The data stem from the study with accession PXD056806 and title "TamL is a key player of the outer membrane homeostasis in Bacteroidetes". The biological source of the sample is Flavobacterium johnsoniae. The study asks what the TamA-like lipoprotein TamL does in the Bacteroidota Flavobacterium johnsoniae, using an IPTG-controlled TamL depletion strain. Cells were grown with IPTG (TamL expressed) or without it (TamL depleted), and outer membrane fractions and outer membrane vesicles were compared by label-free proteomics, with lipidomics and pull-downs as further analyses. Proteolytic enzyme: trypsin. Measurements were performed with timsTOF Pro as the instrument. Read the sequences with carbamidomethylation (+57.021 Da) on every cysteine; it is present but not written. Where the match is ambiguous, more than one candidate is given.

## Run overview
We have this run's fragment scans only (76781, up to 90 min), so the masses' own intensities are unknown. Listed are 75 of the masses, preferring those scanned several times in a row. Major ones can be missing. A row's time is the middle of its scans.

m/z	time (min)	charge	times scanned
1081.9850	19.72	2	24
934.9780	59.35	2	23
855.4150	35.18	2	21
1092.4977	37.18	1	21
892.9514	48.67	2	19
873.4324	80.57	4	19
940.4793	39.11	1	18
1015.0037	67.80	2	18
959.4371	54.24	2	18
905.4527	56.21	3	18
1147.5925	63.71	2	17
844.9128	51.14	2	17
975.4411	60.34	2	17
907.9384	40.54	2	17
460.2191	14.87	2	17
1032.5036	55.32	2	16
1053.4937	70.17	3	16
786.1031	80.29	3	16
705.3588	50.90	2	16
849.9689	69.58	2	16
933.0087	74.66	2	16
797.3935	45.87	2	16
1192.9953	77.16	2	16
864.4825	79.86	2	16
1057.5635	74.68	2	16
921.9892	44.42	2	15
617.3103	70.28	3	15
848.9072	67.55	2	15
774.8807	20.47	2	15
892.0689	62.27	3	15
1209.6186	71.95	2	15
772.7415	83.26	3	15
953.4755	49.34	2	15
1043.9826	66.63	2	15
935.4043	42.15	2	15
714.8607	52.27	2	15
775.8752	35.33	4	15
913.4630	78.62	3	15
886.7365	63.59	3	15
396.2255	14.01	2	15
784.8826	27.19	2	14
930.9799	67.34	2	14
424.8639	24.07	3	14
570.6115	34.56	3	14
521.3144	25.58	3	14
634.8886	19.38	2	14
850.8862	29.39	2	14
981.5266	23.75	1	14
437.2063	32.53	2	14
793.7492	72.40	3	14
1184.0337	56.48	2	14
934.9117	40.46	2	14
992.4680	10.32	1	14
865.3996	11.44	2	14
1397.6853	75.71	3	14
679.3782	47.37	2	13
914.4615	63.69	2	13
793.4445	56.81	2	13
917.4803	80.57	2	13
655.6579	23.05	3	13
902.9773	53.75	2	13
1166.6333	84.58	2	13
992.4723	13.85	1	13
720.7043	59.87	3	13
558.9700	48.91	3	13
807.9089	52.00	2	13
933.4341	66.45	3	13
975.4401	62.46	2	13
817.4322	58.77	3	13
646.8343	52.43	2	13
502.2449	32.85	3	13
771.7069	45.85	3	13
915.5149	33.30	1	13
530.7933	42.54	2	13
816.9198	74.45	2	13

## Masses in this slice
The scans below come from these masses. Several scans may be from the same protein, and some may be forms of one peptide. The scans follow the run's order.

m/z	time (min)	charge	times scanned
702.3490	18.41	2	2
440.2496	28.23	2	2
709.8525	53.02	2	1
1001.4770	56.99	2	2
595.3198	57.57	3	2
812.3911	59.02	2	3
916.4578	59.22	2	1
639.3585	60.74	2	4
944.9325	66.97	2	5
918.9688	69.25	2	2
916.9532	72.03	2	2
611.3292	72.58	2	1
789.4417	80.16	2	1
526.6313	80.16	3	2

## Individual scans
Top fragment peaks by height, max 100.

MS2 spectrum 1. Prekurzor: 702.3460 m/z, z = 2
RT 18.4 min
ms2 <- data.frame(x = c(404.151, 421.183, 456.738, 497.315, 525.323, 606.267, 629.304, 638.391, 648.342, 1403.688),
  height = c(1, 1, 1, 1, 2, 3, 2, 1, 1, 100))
Peak identities: 421.18 (y4), 606.27 (y7 +GGA), 525.32 (b5), 638.39 (b6 +I), 456.74 (b9²⁺ +CGG), 629.30 (b13²⁺), 497.32 (a5), 1403.69 (prec)
Best candidate: GRPTLICGGAGCGK (highly likely, 90%)
Source protein: non-specific serine/threonine protein kinase (Fjoh_4008, A5FCQ4)

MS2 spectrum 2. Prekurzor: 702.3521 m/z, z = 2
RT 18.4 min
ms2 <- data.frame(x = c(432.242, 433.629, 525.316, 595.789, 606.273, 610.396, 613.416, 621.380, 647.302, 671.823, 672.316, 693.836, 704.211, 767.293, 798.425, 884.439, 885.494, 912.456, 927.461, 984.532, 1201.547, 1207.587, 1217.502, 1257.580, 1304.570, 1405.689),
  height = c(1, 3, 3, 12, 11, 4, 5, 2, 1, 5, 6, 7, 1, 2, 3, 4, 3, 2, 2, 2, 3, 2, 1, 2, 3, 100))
Peak identities: 606.27 (y7), 595.79 (y12²⁺), 525.32 (b5), 798.43 (b7 +IC), 912.46 (b9 +GG), 1257.58 (b13), 621.38 (b6-NH3), 693.84 (prec-NH3²⁺)
Best candidate: GRPTLICGGAGCGK (highly likely, 90%)
Source protein: non-specific serine/threonine protein kinase (Fjoh_4008, A5FCQ4)

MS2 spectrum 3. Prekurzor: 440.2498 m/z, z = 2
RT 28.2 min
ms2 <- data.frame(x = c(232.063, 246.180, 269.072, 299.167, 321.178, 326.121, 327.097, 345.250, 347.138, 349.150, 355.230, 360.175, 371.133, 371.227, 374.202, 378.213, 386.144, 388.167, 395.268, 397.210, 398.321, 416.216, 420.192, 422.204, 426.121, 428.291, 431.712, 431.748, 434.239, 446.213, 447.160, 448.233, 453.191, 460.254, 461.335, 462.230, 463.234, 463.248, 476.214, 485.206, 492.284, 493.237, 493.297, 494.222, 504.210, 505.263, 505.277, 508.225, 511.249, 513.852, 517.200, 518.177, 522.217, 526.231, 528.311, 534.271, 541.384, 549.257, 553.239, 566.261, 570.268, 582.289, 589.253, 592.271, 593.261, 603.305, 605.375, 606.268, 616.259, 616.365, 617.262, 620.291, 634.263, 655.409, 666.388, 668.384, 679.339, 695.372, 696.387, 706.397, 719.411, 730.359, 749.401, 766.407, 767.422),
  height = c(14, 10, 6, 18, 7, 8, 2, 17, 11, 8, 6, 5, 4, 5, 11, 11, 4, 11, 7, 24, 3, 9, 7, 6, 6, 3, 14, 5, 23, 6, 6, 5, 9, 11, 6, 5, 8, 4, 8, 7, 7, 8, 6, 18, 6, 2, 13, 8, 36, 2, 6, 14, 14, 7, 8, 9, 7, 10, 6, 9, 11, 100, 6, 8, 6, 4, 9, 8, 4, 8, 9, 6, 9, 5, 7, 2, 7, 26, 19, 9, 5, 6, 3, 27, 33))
Peak identities: 397.21 (y3 +YSK), 511.25 (y4 +N), 582.29 (y5 +A), 695.37 (y6 +I), 766.41 (y7 +A), 493.24 (y4-H2O), 494.22 (y4-NH3), 349.15 (internal ANY)
Best candidate: LAIANYSK (almost certain, 99%)
Source protein: CubicO group peptidase, beta-lactamase class C family (SAMN05444388_11120, A0A1M5T7T5)
Further peaks fit a co-eluting peptide: CNIM[+15.9949]VVK, charge 2, m/z 440.23; its peaks: 246.18 (y2), 345.25 (y3), 388.17 (b3), 492.28 (y4), 719.41 (y6)

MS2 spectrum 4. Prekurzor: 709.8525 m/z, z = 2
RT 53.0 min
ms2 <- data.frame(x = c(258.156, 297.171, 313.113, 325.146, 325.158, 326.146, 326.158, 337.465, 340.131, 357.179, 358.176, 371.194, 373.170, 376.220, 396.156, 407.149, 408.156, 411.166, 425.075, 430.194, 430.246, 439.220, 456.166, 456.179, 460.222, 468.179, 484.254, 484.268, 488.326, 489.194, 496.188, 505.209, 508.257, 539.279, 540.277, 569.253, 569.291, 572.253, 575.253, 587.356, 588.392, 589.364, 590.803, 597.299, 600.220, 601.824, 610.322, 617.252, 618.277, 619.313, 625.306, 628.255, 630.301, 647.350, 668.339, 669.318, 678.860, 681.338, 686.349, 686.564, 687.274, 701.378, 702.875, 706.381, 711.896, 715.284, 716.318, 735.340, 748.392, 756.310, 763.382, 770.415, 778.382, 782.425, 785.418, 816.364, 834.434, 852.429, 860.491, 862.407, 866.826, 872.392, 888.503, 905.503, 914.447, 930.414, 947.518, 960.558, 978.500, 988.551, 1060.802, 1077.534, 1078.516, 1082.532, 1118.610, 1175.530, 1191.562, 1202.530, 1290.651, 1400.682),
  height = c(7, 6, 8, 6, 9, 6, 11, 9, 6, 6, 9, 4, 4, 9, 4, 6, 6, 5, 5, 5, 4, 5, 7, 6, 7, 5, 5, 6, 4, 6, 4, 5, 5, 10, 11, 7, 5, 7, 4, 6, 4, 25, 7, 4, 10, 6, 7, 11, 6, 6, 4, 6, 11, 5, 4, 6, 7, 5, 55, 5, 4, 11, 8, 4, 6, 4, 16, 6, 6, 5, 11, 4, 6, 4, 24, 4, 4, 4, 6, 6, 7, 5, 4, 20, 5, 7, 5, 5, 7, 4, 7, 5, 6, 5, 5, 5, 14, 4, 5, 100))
Peak identities: 376.22 (y3 +TQK), 539.28 (y4 +Y), 686.35 (y5 +F), 785.42 (y6 +V), 914.45 (y7 +E), 1077.53 (y8 +Y), 1191.56 (y9 +N), 1290.65 (y10 +V), 668.34 (y5-H2O), 669.32 (y5-NH3), 325.15 (b3-NH3), 617.25 (b5-NH3), 716.32 (b6-NH3), 862.41 (b7-H2O)
Best candidate: QVNYEVFYTQK (almost certain, 99%)
Source protein: SusC-like TonB-dependent receptor (Fjoh_3802, A5FDB2)

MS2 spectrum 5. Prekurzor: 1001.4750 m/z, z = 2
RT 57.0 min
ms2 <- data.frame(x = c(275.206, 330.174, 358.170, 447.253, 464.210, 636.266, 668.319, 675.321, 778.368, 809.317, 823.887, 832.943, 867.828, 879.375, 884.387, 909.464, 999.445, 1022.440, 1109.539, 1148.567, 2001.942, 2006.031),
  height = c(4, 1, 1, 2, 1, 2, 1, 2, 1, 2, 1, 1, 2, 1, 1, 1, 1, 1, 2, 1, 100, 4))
Peak identities: 275.21 (y2 +KK), 447.25 (y4 +GD), 909.46 (y8), 1109.54 (y10 +EA), 358.17 (b4), 636.27 (b6 +YD), 1022.44 (b10), 675.32 (y13-NH3²⁺), 330.17 (a4), 2001.94 (prec)
Best candidate: SGNVYDSLGEAYLADGDKK (highly likely, 90%)
Source protein: CubicO group peptidase, beta-lactamase class C family (SAMN05444388_11120, A0A1M5T7T5)

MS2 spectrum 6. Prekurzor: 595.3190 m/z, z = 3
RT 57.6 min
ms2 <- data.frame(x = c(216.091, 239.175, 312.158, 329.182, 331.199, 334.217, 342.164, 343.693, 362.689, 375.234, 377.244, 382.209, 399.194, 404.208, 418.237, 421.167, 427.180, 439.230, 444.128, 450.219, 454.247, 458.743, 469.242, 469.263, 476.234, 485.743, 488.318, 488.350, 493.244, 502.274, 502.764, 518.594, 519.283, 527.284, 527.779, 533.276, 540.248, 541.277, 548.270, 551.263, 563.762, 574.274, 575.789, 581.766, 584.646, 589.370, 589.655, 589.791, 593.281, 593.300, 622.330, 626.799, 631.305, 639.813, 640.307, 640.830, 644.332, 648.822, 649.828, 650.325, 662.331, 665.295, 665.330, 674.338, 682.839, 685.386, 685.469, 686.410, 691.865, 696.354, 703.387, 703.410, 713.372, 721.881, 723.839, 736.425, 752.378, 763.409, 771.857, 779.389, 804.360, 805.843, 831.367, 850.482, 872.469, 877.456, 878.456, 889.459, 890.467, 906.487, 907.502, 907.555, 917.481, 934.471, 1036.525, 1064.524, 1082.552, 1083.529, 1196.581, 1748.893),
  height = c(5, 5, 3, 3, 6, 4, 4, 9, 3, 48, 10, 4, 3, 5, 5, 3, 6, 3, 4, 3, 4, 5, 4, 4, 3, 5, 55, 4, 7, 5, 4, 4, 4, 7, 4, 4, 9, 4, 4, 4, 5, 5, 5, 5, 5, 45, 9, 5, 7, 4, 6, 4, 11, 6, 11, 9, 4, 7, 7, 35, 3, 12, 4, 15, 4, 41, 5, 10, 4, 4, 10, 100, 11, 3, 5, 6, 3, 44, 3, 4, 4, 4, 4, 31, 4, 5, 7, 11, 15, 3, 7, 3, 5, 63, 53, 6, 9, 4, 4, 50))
Peak identities: 375.23 (y3 +ISR), 488.32 (y4 +I), 589.37 (y5 +T), 703.41 (y6 +N), 850.48 (y7 +F), 907.50 (y8 +G), 454.25 (y8²⁺), 721.88 (y14²⁺), 593.30 (b6), 650.33 (b7 +G), 763.41 (b8 +I), 382.21 (b8²⁺), 877.46 (b9 +N), 439.23 (b9²⁺), 934.47 (b10 +G), 541.28 (b11²⁺ +F), 648.82 (b13²⁺ +NT), 685.39 (y6-H2O), 343.69 (y6-NH3²⁺), 890.47 (y8-NH3), 502.27 (y9-H2O²⁺), 502.76 (y9-NH3²⁺), 644.33 (y13-H2O²⁺), 713.37 (y14-NH3²⁺), 458.74 (b10-H2O²⁺), 1064.52 (b11-NH3), 589.79 (b12-NH3²⁺), 639.81 (b13-H2O²⁺), 640.31 (b13-NH3²⁺), 696.35 (b14-H2O²⁺), 622.33 (a7), 589.66 (prec-NH3³⁺), 329.18 (internal NTI)
Best candidate: VIEHGGGINGFNTIISR (almost certain, 99%)
Source protein: CubicO group peptidase, beta-lactamase class C family (SAMN05444388_11120, A0A1M5T7T5)

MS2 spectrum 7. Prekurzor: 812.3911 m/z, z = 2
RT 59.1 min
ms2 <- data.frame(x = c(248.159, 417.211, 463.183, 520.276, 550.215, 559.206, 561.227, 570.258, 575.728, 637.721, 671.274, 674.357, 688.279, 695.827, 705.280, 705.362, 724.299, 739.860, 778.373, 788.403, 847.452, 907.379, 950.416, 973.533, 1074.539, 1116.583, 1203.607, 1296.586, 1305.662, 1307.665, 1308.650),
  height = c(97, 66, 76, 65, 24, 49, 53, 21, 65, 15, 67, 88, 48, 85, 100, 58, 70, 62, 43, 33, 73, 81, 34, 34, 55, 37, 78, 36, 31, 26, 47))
Peak identities: 674.36 (y6), 788.40 (y7 +N), 1116.58 (y11), 1203.61 (y12 +S), 950.42 (b10), 705.28 (b8-H2O)
Best candidate: DGFTSSGALNPAMVEK (highly likely, 90%)
Source protein: SusC-like TonB-dependent receptor (Fjoh_3802, A5FDB2)

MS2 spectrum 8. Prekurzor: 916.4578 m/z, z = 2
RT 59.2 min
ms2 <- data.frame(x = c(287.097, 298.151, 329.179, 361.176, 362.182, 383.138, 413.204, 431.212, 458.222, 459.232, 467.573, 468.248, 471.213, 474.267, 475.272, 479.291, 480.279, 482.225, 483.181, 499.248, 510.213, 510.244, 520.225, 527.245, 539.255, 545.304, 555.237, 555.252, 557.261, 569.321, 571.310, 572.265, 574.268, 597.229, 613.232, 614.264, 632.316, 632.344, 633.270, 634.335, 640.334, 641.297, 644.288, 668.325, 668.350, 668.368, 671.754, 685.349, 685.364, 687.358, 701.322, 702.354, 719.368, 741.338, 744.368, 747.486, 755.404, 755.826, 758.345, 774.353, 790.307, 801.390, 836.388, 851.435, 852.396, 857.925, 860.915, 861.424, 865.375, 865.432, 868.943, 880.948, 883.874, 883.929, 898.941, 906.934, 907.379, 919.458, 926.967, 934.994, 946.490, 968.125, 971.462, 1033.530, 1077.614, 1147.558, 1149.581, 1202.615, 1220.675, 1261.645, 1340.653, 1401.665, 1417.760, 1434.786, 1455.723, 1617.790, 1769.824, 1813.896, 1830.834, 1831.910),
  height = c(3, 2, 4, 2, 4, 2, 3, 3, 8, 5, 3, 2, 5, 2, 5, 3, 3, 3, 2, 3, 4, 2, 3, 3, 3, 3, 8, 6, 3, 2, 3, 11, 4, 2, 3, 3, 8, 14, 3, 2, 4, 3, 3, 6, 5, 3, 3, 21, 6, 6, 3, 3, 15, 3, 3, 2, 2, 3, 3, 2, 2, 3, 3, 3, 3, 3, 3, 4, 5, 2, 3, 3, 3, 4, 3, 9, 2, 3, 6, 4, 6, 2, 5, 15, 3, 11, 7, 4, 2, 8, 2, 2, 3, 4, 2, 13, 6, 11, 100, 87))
Peak identities: 361.18 (y3 +EGR), 474.27 (y4 +I), 545.30 (y5 +A), 632.34 (y6 +S), 719.37 (y7 +S), 946.49 (y9 +NL), 1033.53 (y10 +S), 1147.56 (y11 +N), 1617.79 (y15), 329.18 (b3 +TLN), 458.22 (b4 +E), 572.27 (b5 +N), 685.35 (b6 +I), 702.35 (y7-NH3), 555.24 (b5-NH3), 668.33 (b6-NH3), 1340.65 (b13-H2O), 1831.91 (prec)
Best candidate: TLNENINSNLSSAIEGR (almost certain, 99%)
Source protein: SusC-like TonB-dependent receptor (Fjoh_3802, A5FDB2)

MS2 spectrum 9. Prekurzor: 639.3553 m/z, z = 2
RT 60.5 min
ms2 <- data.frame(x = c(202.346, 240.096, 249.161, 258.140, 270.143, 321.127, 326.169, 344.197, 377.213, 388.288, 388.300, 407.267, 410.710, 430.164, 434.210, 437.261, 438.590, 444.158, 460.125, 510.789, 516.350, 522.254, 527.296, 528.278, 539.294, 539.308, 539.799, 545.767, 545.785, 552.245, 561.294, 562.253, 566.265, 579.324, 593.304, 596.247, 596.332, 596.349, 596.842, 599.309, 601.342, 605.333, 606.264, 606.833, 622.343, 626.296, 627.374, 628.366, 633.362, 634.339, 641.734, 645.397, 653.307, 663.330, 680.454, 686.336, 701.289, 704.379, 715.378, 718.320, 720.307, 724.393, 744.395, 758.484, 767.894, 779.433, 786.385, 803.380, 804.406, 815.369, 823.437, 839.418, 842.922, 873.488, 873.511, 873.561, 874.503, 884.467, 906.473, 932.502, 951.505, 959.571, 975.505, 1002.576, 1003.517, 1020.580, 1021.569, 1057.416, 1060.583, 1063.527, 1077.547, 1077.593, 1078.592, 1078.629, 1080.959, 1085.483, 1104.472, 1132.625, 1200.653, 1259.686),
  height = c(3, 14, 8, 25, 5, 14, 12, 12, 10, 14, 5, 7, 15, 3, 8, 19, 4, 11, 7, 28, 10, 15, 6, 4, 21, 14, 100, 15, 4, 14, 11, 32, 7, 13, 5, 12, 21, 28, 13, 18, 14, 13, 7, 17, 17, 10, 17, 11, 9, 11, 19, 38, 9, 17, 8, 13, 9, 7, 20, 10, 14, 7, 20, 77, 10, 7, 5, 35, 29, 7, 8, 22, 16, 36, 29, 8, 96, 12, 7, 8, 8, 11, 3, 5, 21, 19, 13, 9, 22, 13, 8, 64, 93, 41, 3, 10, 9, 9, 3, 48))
Peak identities: 388.29 (y3 +LKK), 516.35 (y4 +Q), 645.40 (y5 +E), 758.48 (y6 +L), 873.51 (y7 +D), 437.26 (y7²⁺), 1020.58 (y8 +F), 510.79 (y8²⁺), 1077.59 (y9 +G), 539.29 (y9²⁺), 258.14 (b3 +SLG), 1003.52 (b9), 627.37 (y5-H2O), 628.37 (y5-NH3), 1002.58 (y8-H2O), 1060.58 (y9-NH3)
Best candidate: SLGFDLEQLKK (almost certain, 99%)
Source protein: non-specific serine/threonine protein kinase (Fjoh_4008, A5FCQ4)

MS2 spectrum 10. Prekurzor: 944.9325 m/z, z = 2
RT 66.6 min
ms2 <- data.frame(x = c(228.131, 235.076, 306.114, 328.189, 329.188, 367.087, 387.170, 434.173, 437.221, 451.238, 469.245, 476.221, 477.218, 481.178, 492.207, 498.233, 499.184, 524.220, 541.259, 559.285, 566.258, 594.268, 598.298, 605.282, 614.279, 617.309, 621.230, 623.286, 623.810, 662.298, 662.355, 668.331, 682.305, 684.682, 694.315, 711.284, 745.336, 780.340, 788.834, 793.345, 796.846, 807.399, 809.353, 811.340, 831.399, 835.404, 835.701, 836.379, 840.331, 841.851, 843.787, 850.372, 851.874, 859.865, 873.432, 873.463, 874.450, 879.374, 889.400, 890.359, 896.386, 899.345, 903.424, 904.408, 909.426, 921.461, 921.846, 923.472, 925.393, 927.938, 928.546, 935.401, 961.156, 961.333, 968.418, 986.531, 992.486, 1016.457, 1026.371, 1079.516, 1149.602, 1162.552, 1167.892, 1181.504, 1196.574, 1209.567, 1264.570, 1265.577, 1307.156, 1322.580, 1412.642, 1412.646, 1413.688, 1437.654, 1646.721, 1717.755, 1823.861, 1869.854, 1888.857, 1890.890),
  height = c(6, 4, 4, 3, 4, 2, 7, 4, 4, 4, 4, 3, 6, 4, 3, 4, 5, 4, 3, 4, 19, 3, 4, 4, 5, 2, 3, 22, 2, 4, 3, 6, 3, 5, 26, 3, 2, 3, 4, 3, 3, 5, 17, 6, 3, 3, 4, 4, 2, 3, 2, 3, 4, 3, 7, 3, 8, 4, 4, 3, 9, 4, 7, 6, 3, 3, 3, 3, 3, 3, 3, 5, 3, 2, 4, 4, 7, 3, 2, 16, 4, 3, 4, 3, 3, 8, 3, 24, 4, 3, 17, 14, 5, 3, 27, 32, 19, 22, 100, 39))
Peak identities: no ion series assigned
Best candidate: none found
Part of the spectrum fits: AVASM[+15.9949]FGESANLQDFER, charge 2, m/z 944.43; its peaks: 476.22 (b5), 566.26 (y4), 623.29 (b6), 694.32 (y5), 807.40 (y6), 809.35 (b8), 896.39 (b9), 992.49 (y8), 1079.52 (y9), 1265.58 (y11), 1412.65 (y12), 1646.72 (y14), 1717.76 (y15)

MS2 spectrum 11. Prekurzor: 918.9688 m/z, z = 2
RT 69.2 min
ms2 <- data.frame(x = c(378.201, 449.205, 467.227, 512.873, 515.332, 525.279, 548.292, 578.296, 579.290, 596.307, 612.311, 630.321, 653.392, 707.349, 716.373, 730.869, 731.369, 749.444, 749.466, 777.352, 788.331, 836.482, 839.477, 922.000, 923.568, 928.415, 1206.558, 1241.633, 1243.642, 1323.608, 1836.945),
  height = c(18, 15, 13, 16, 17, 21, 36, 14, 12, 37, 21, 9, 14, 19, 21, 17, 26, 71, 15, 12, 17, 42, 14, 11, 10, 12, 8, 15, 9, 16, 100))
Peak identities: 515.33 (y4), 749.44 (y6 +PH), 836.48 (y7 +S), 1241.63 (y10 +FEE), 378.20 (b3 +TIY), 525.28 (b4 +F), 596.31 (b5 +A), 612.31 (y10-H2O²⁺), 578.30 (b5-H2O), 1836.95 (prec)
Best candidate: TIYFAFEESPHQLVR (highly likely, 90%)
Source protein: non-specific serine/threonine protein kinase (Fjoh_4008, A5FCQ4)

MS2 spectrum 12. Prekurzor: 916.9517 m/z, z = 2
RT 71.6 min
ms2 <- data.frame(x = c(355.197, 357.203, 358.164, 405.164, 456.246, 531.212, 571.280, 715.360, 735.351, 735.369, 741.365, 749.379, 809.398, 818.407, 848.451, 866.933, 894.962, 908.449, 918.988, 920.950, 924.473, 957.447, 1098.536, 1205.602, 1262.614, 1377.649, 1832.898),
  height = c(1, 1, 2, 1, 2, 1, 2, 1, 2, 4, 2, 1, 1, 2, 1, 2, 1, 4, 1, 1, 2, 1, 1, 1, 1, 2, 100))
Peak identities: 735.37 (y7), 848.45 (y8 +I), 1205.60 (y11 +LDE), 1262.61 (y12 +G), 1377.65 (y13 +D), 456.25 (b5), 571.28 (b6 +D), 741.37 (b8 +GL), 1098.54 (b11 +DEI), 809.40 (y16-NH3²⁺), 908.45 (prec-NH3²⁺), 1832.90 (prec)
Best candidate: TPTGVDGLDEITEGGFPK (highly likely, 90%)
Source protein: non-specific serine/threonine protein kinase (Fjoh_4008, A5FCQ4)

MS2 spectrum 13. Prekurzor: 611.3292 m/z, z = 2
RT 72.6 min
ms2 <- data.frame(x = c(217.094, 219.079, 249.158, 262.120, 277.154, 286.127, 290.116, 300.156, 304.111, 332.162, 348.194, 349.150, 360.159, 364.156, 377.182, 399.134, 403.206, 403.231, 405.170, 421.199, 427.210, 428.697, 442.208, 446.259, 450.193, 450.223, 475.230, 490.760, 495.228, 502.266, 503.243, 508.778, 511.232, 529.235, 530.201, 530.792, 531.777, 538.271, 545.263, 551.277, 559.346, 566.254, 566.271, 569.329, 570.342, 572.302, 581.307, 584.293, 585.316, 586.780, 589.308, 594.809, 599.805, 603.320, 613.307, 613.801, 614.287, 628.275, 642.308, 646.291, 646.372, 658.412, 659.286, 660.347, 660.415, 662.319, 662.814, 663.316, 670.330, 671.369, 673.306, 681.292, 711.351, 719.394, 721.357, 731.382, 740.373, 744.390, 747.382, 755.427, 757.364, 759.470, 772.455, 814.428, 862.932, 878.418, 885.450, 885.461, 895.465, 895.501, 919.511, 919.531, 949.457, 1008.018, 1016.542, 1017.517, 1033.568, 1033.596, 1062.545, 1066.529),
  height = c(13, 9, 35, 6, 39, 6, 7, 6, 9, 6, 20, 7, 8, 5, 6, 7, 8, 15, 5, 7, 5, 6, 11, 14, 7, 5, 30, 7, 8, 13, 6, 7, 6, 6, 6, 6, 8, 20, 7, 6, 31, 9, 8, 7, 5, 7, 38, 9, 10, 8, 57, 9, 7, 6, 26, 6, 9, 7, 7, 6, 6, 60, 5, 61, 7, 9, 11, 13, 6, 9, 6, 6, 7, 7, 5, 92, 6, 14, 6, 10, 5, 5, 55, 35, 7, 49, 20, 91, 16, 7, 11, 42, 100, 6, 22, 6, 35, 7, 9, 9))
Peak identities: 446.26 (y4), 559.35 (y5 +L), 658.41 (y6 +V), 772.46 (y7 +N), 919.53 (y8 +F), 1033.57 (y9 +N), 450.19 (b4), 663.32 (b6 +NV), 755.43 (y7-NH3), 1016.54 (y9-NH3), 508.78 (y9-NH3²⁺), 646.29 (b6-NH3)
Best candidate: STNFNVLDALK (almost certain, 99%)
Source protein: SusC-like TonB-dependent receptor (Fjoh_3802, A5FDB2)

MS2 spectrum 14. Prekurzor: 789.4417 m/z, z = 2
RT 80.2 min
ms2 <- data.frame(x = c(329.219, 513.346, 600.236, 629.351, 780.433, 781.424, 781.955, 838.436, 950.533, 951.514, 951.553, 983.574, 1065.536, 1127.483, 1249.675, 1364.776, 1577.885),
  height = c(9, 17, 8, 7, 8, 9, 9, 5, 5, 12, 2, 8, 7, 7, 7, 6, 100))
Peak identities: 950.53 (y8), 1065.54 (y9 +D), 1249.68 (y11 +AL), 329.22 (b3 +KSL), 513.35 (b5 +AL), 951.55 (b9-H2O), 780.43 (prec-H2O²⁺), 1577.89 (prec)
Best candidate: KSLALDLLDVFDTK (about even, 60%)
Source protein: CubicO group peptidase, beta-lactamase class C family (SAMN05444388_11120, A0A1M5T7T5), if the peptide is right

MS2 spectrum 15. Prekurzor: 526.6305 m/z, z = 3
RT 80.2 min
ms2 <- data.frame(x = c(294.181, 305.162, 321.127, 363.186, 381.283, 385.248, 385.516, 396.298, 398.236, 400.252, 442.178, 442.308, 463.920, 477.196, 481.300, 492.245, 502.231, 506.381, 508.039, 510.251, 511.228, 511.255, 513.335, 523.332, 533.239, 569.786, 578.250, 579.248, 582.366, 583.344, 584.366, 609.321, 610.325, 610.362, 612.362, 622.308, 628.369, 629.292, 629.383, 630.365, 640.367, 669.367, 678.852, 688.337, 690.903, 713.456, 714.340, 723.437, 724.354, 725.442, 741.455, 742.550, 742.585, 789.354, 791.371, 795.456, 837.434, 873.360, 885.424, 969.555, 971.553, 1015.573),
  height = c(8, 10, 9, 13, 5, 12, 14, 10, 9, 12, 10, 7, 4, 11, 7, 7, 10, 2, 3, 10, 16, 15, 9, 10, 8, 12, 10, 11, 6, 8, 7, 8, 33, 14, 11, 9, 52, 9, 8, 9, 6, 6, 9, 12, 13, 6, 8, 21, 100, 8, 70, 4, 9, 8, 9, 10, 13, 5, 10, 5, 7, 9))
Peak identities: 363.19 (y3 +DTK), 510.25 (y4 +F), 609.32 (y5 +V), 305.16 (y5²⁺), 724.35 (y6 +D), 837.43 (y7 +L), 400.25 (b4), 513.34 (b5 +L), 628.37 (b6 +D), 741.46 (b7 +L), 969.56 (b9 +LD), 492.25 (y4-H2O), 610.36 (b6-H2O), 723.44 (b7-H2O), 713.46 (a7), 477.20 (internal DVFD)
Best candidate: KSLALDLLDVFDTK (almost certain, 99%)
Source protein: CubicO group peptidase, beta-lactamase class C family (SAMN05444388_11120, A0A1M5T7T5)

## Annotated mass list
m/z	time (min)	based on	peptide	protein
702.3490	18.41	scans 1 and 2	GRPTLICGGAGCGK	non-specific serine/threonine protein kinase (A5FCQ4)
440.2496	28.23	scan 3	LAIANYSK	CubicO group peptidase, beta-lactamase class C family (A0A1M5T7T5)
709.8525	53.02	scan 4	QVNYEVFYTQK	SusC-like TonB-dependent receptor (A5FDB2)
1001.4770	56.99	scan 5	SGNVYDSLGEAYLADGDKK	CubicO group peptidase, beta-lactamase class C family (A0A1M5T7T5)
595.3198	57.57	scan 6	VIEHGGGINGFNTIISR	CubicO group peptidase, beta-lactamase class C family (A0A1M5T7T5)
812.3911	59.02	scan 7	DGFTSSGALNPAMVEK	SusC-like TonB-dependent receptor (A5FDB2)
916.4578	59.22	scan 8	TLNENINSNLSSAIEGR	SusC-like TonB-dependent receptor (A5FDB2)
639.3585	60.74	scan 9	SLGFDLEQLKK	non-specific serine/threonine protein kinase (A5FCQ4)
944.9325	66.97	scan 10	unassigned	-
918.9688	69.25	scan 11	TIYFAFEESPHQLVR	non-specific serine/threonine protein kinase (A5FCQ4)
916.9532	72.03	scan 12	TPTGVDGLDEITEGGFPK	non-specific serine/threonine protein kinase (A5FCQ4)
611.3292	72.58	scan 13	STNFNVLDALK	SusC-like TonB-dependent receptor (A5FDB2)
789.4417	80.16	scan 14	KSLALDLLDVFDTK (uncertain)	CubicO group peptidase, beta-lactamase class C family (A0A1M5T7T5), if the peptide is right
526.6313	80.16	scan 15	KSLALDLLDVFDTK	CubicO group peptidase, beta-lactamase class C family (A0A1M5T7T5)

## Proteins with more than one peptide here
- Scans 1, 2, 9, 11 and 12: 4 peptides of non-specific serine/threonine protein kinase (Fjoh_4008, A5FCQ4). These scans cover residues 15-46, 83-93 and 305-319 of its 559 residues.
- Scans 3, 5, 6 and 15: 4 peptides of CubicO group peptidase, beta-lactamase class C family (SAMN05444388_11120, A0A1M5T7T5). These scans cover residues 313-329, 369-382 and 437-463 of its 487 residues. Scan 14 may belong here too.
- Scans 4, 7, 8 and 13: 4 peptides of SusC-like TonB-dependent receptor (Fjoh_3802, A5FDB2). These scans cover residues 63-73, 234-250, 550-565 and 574-584 of its 1211 residues.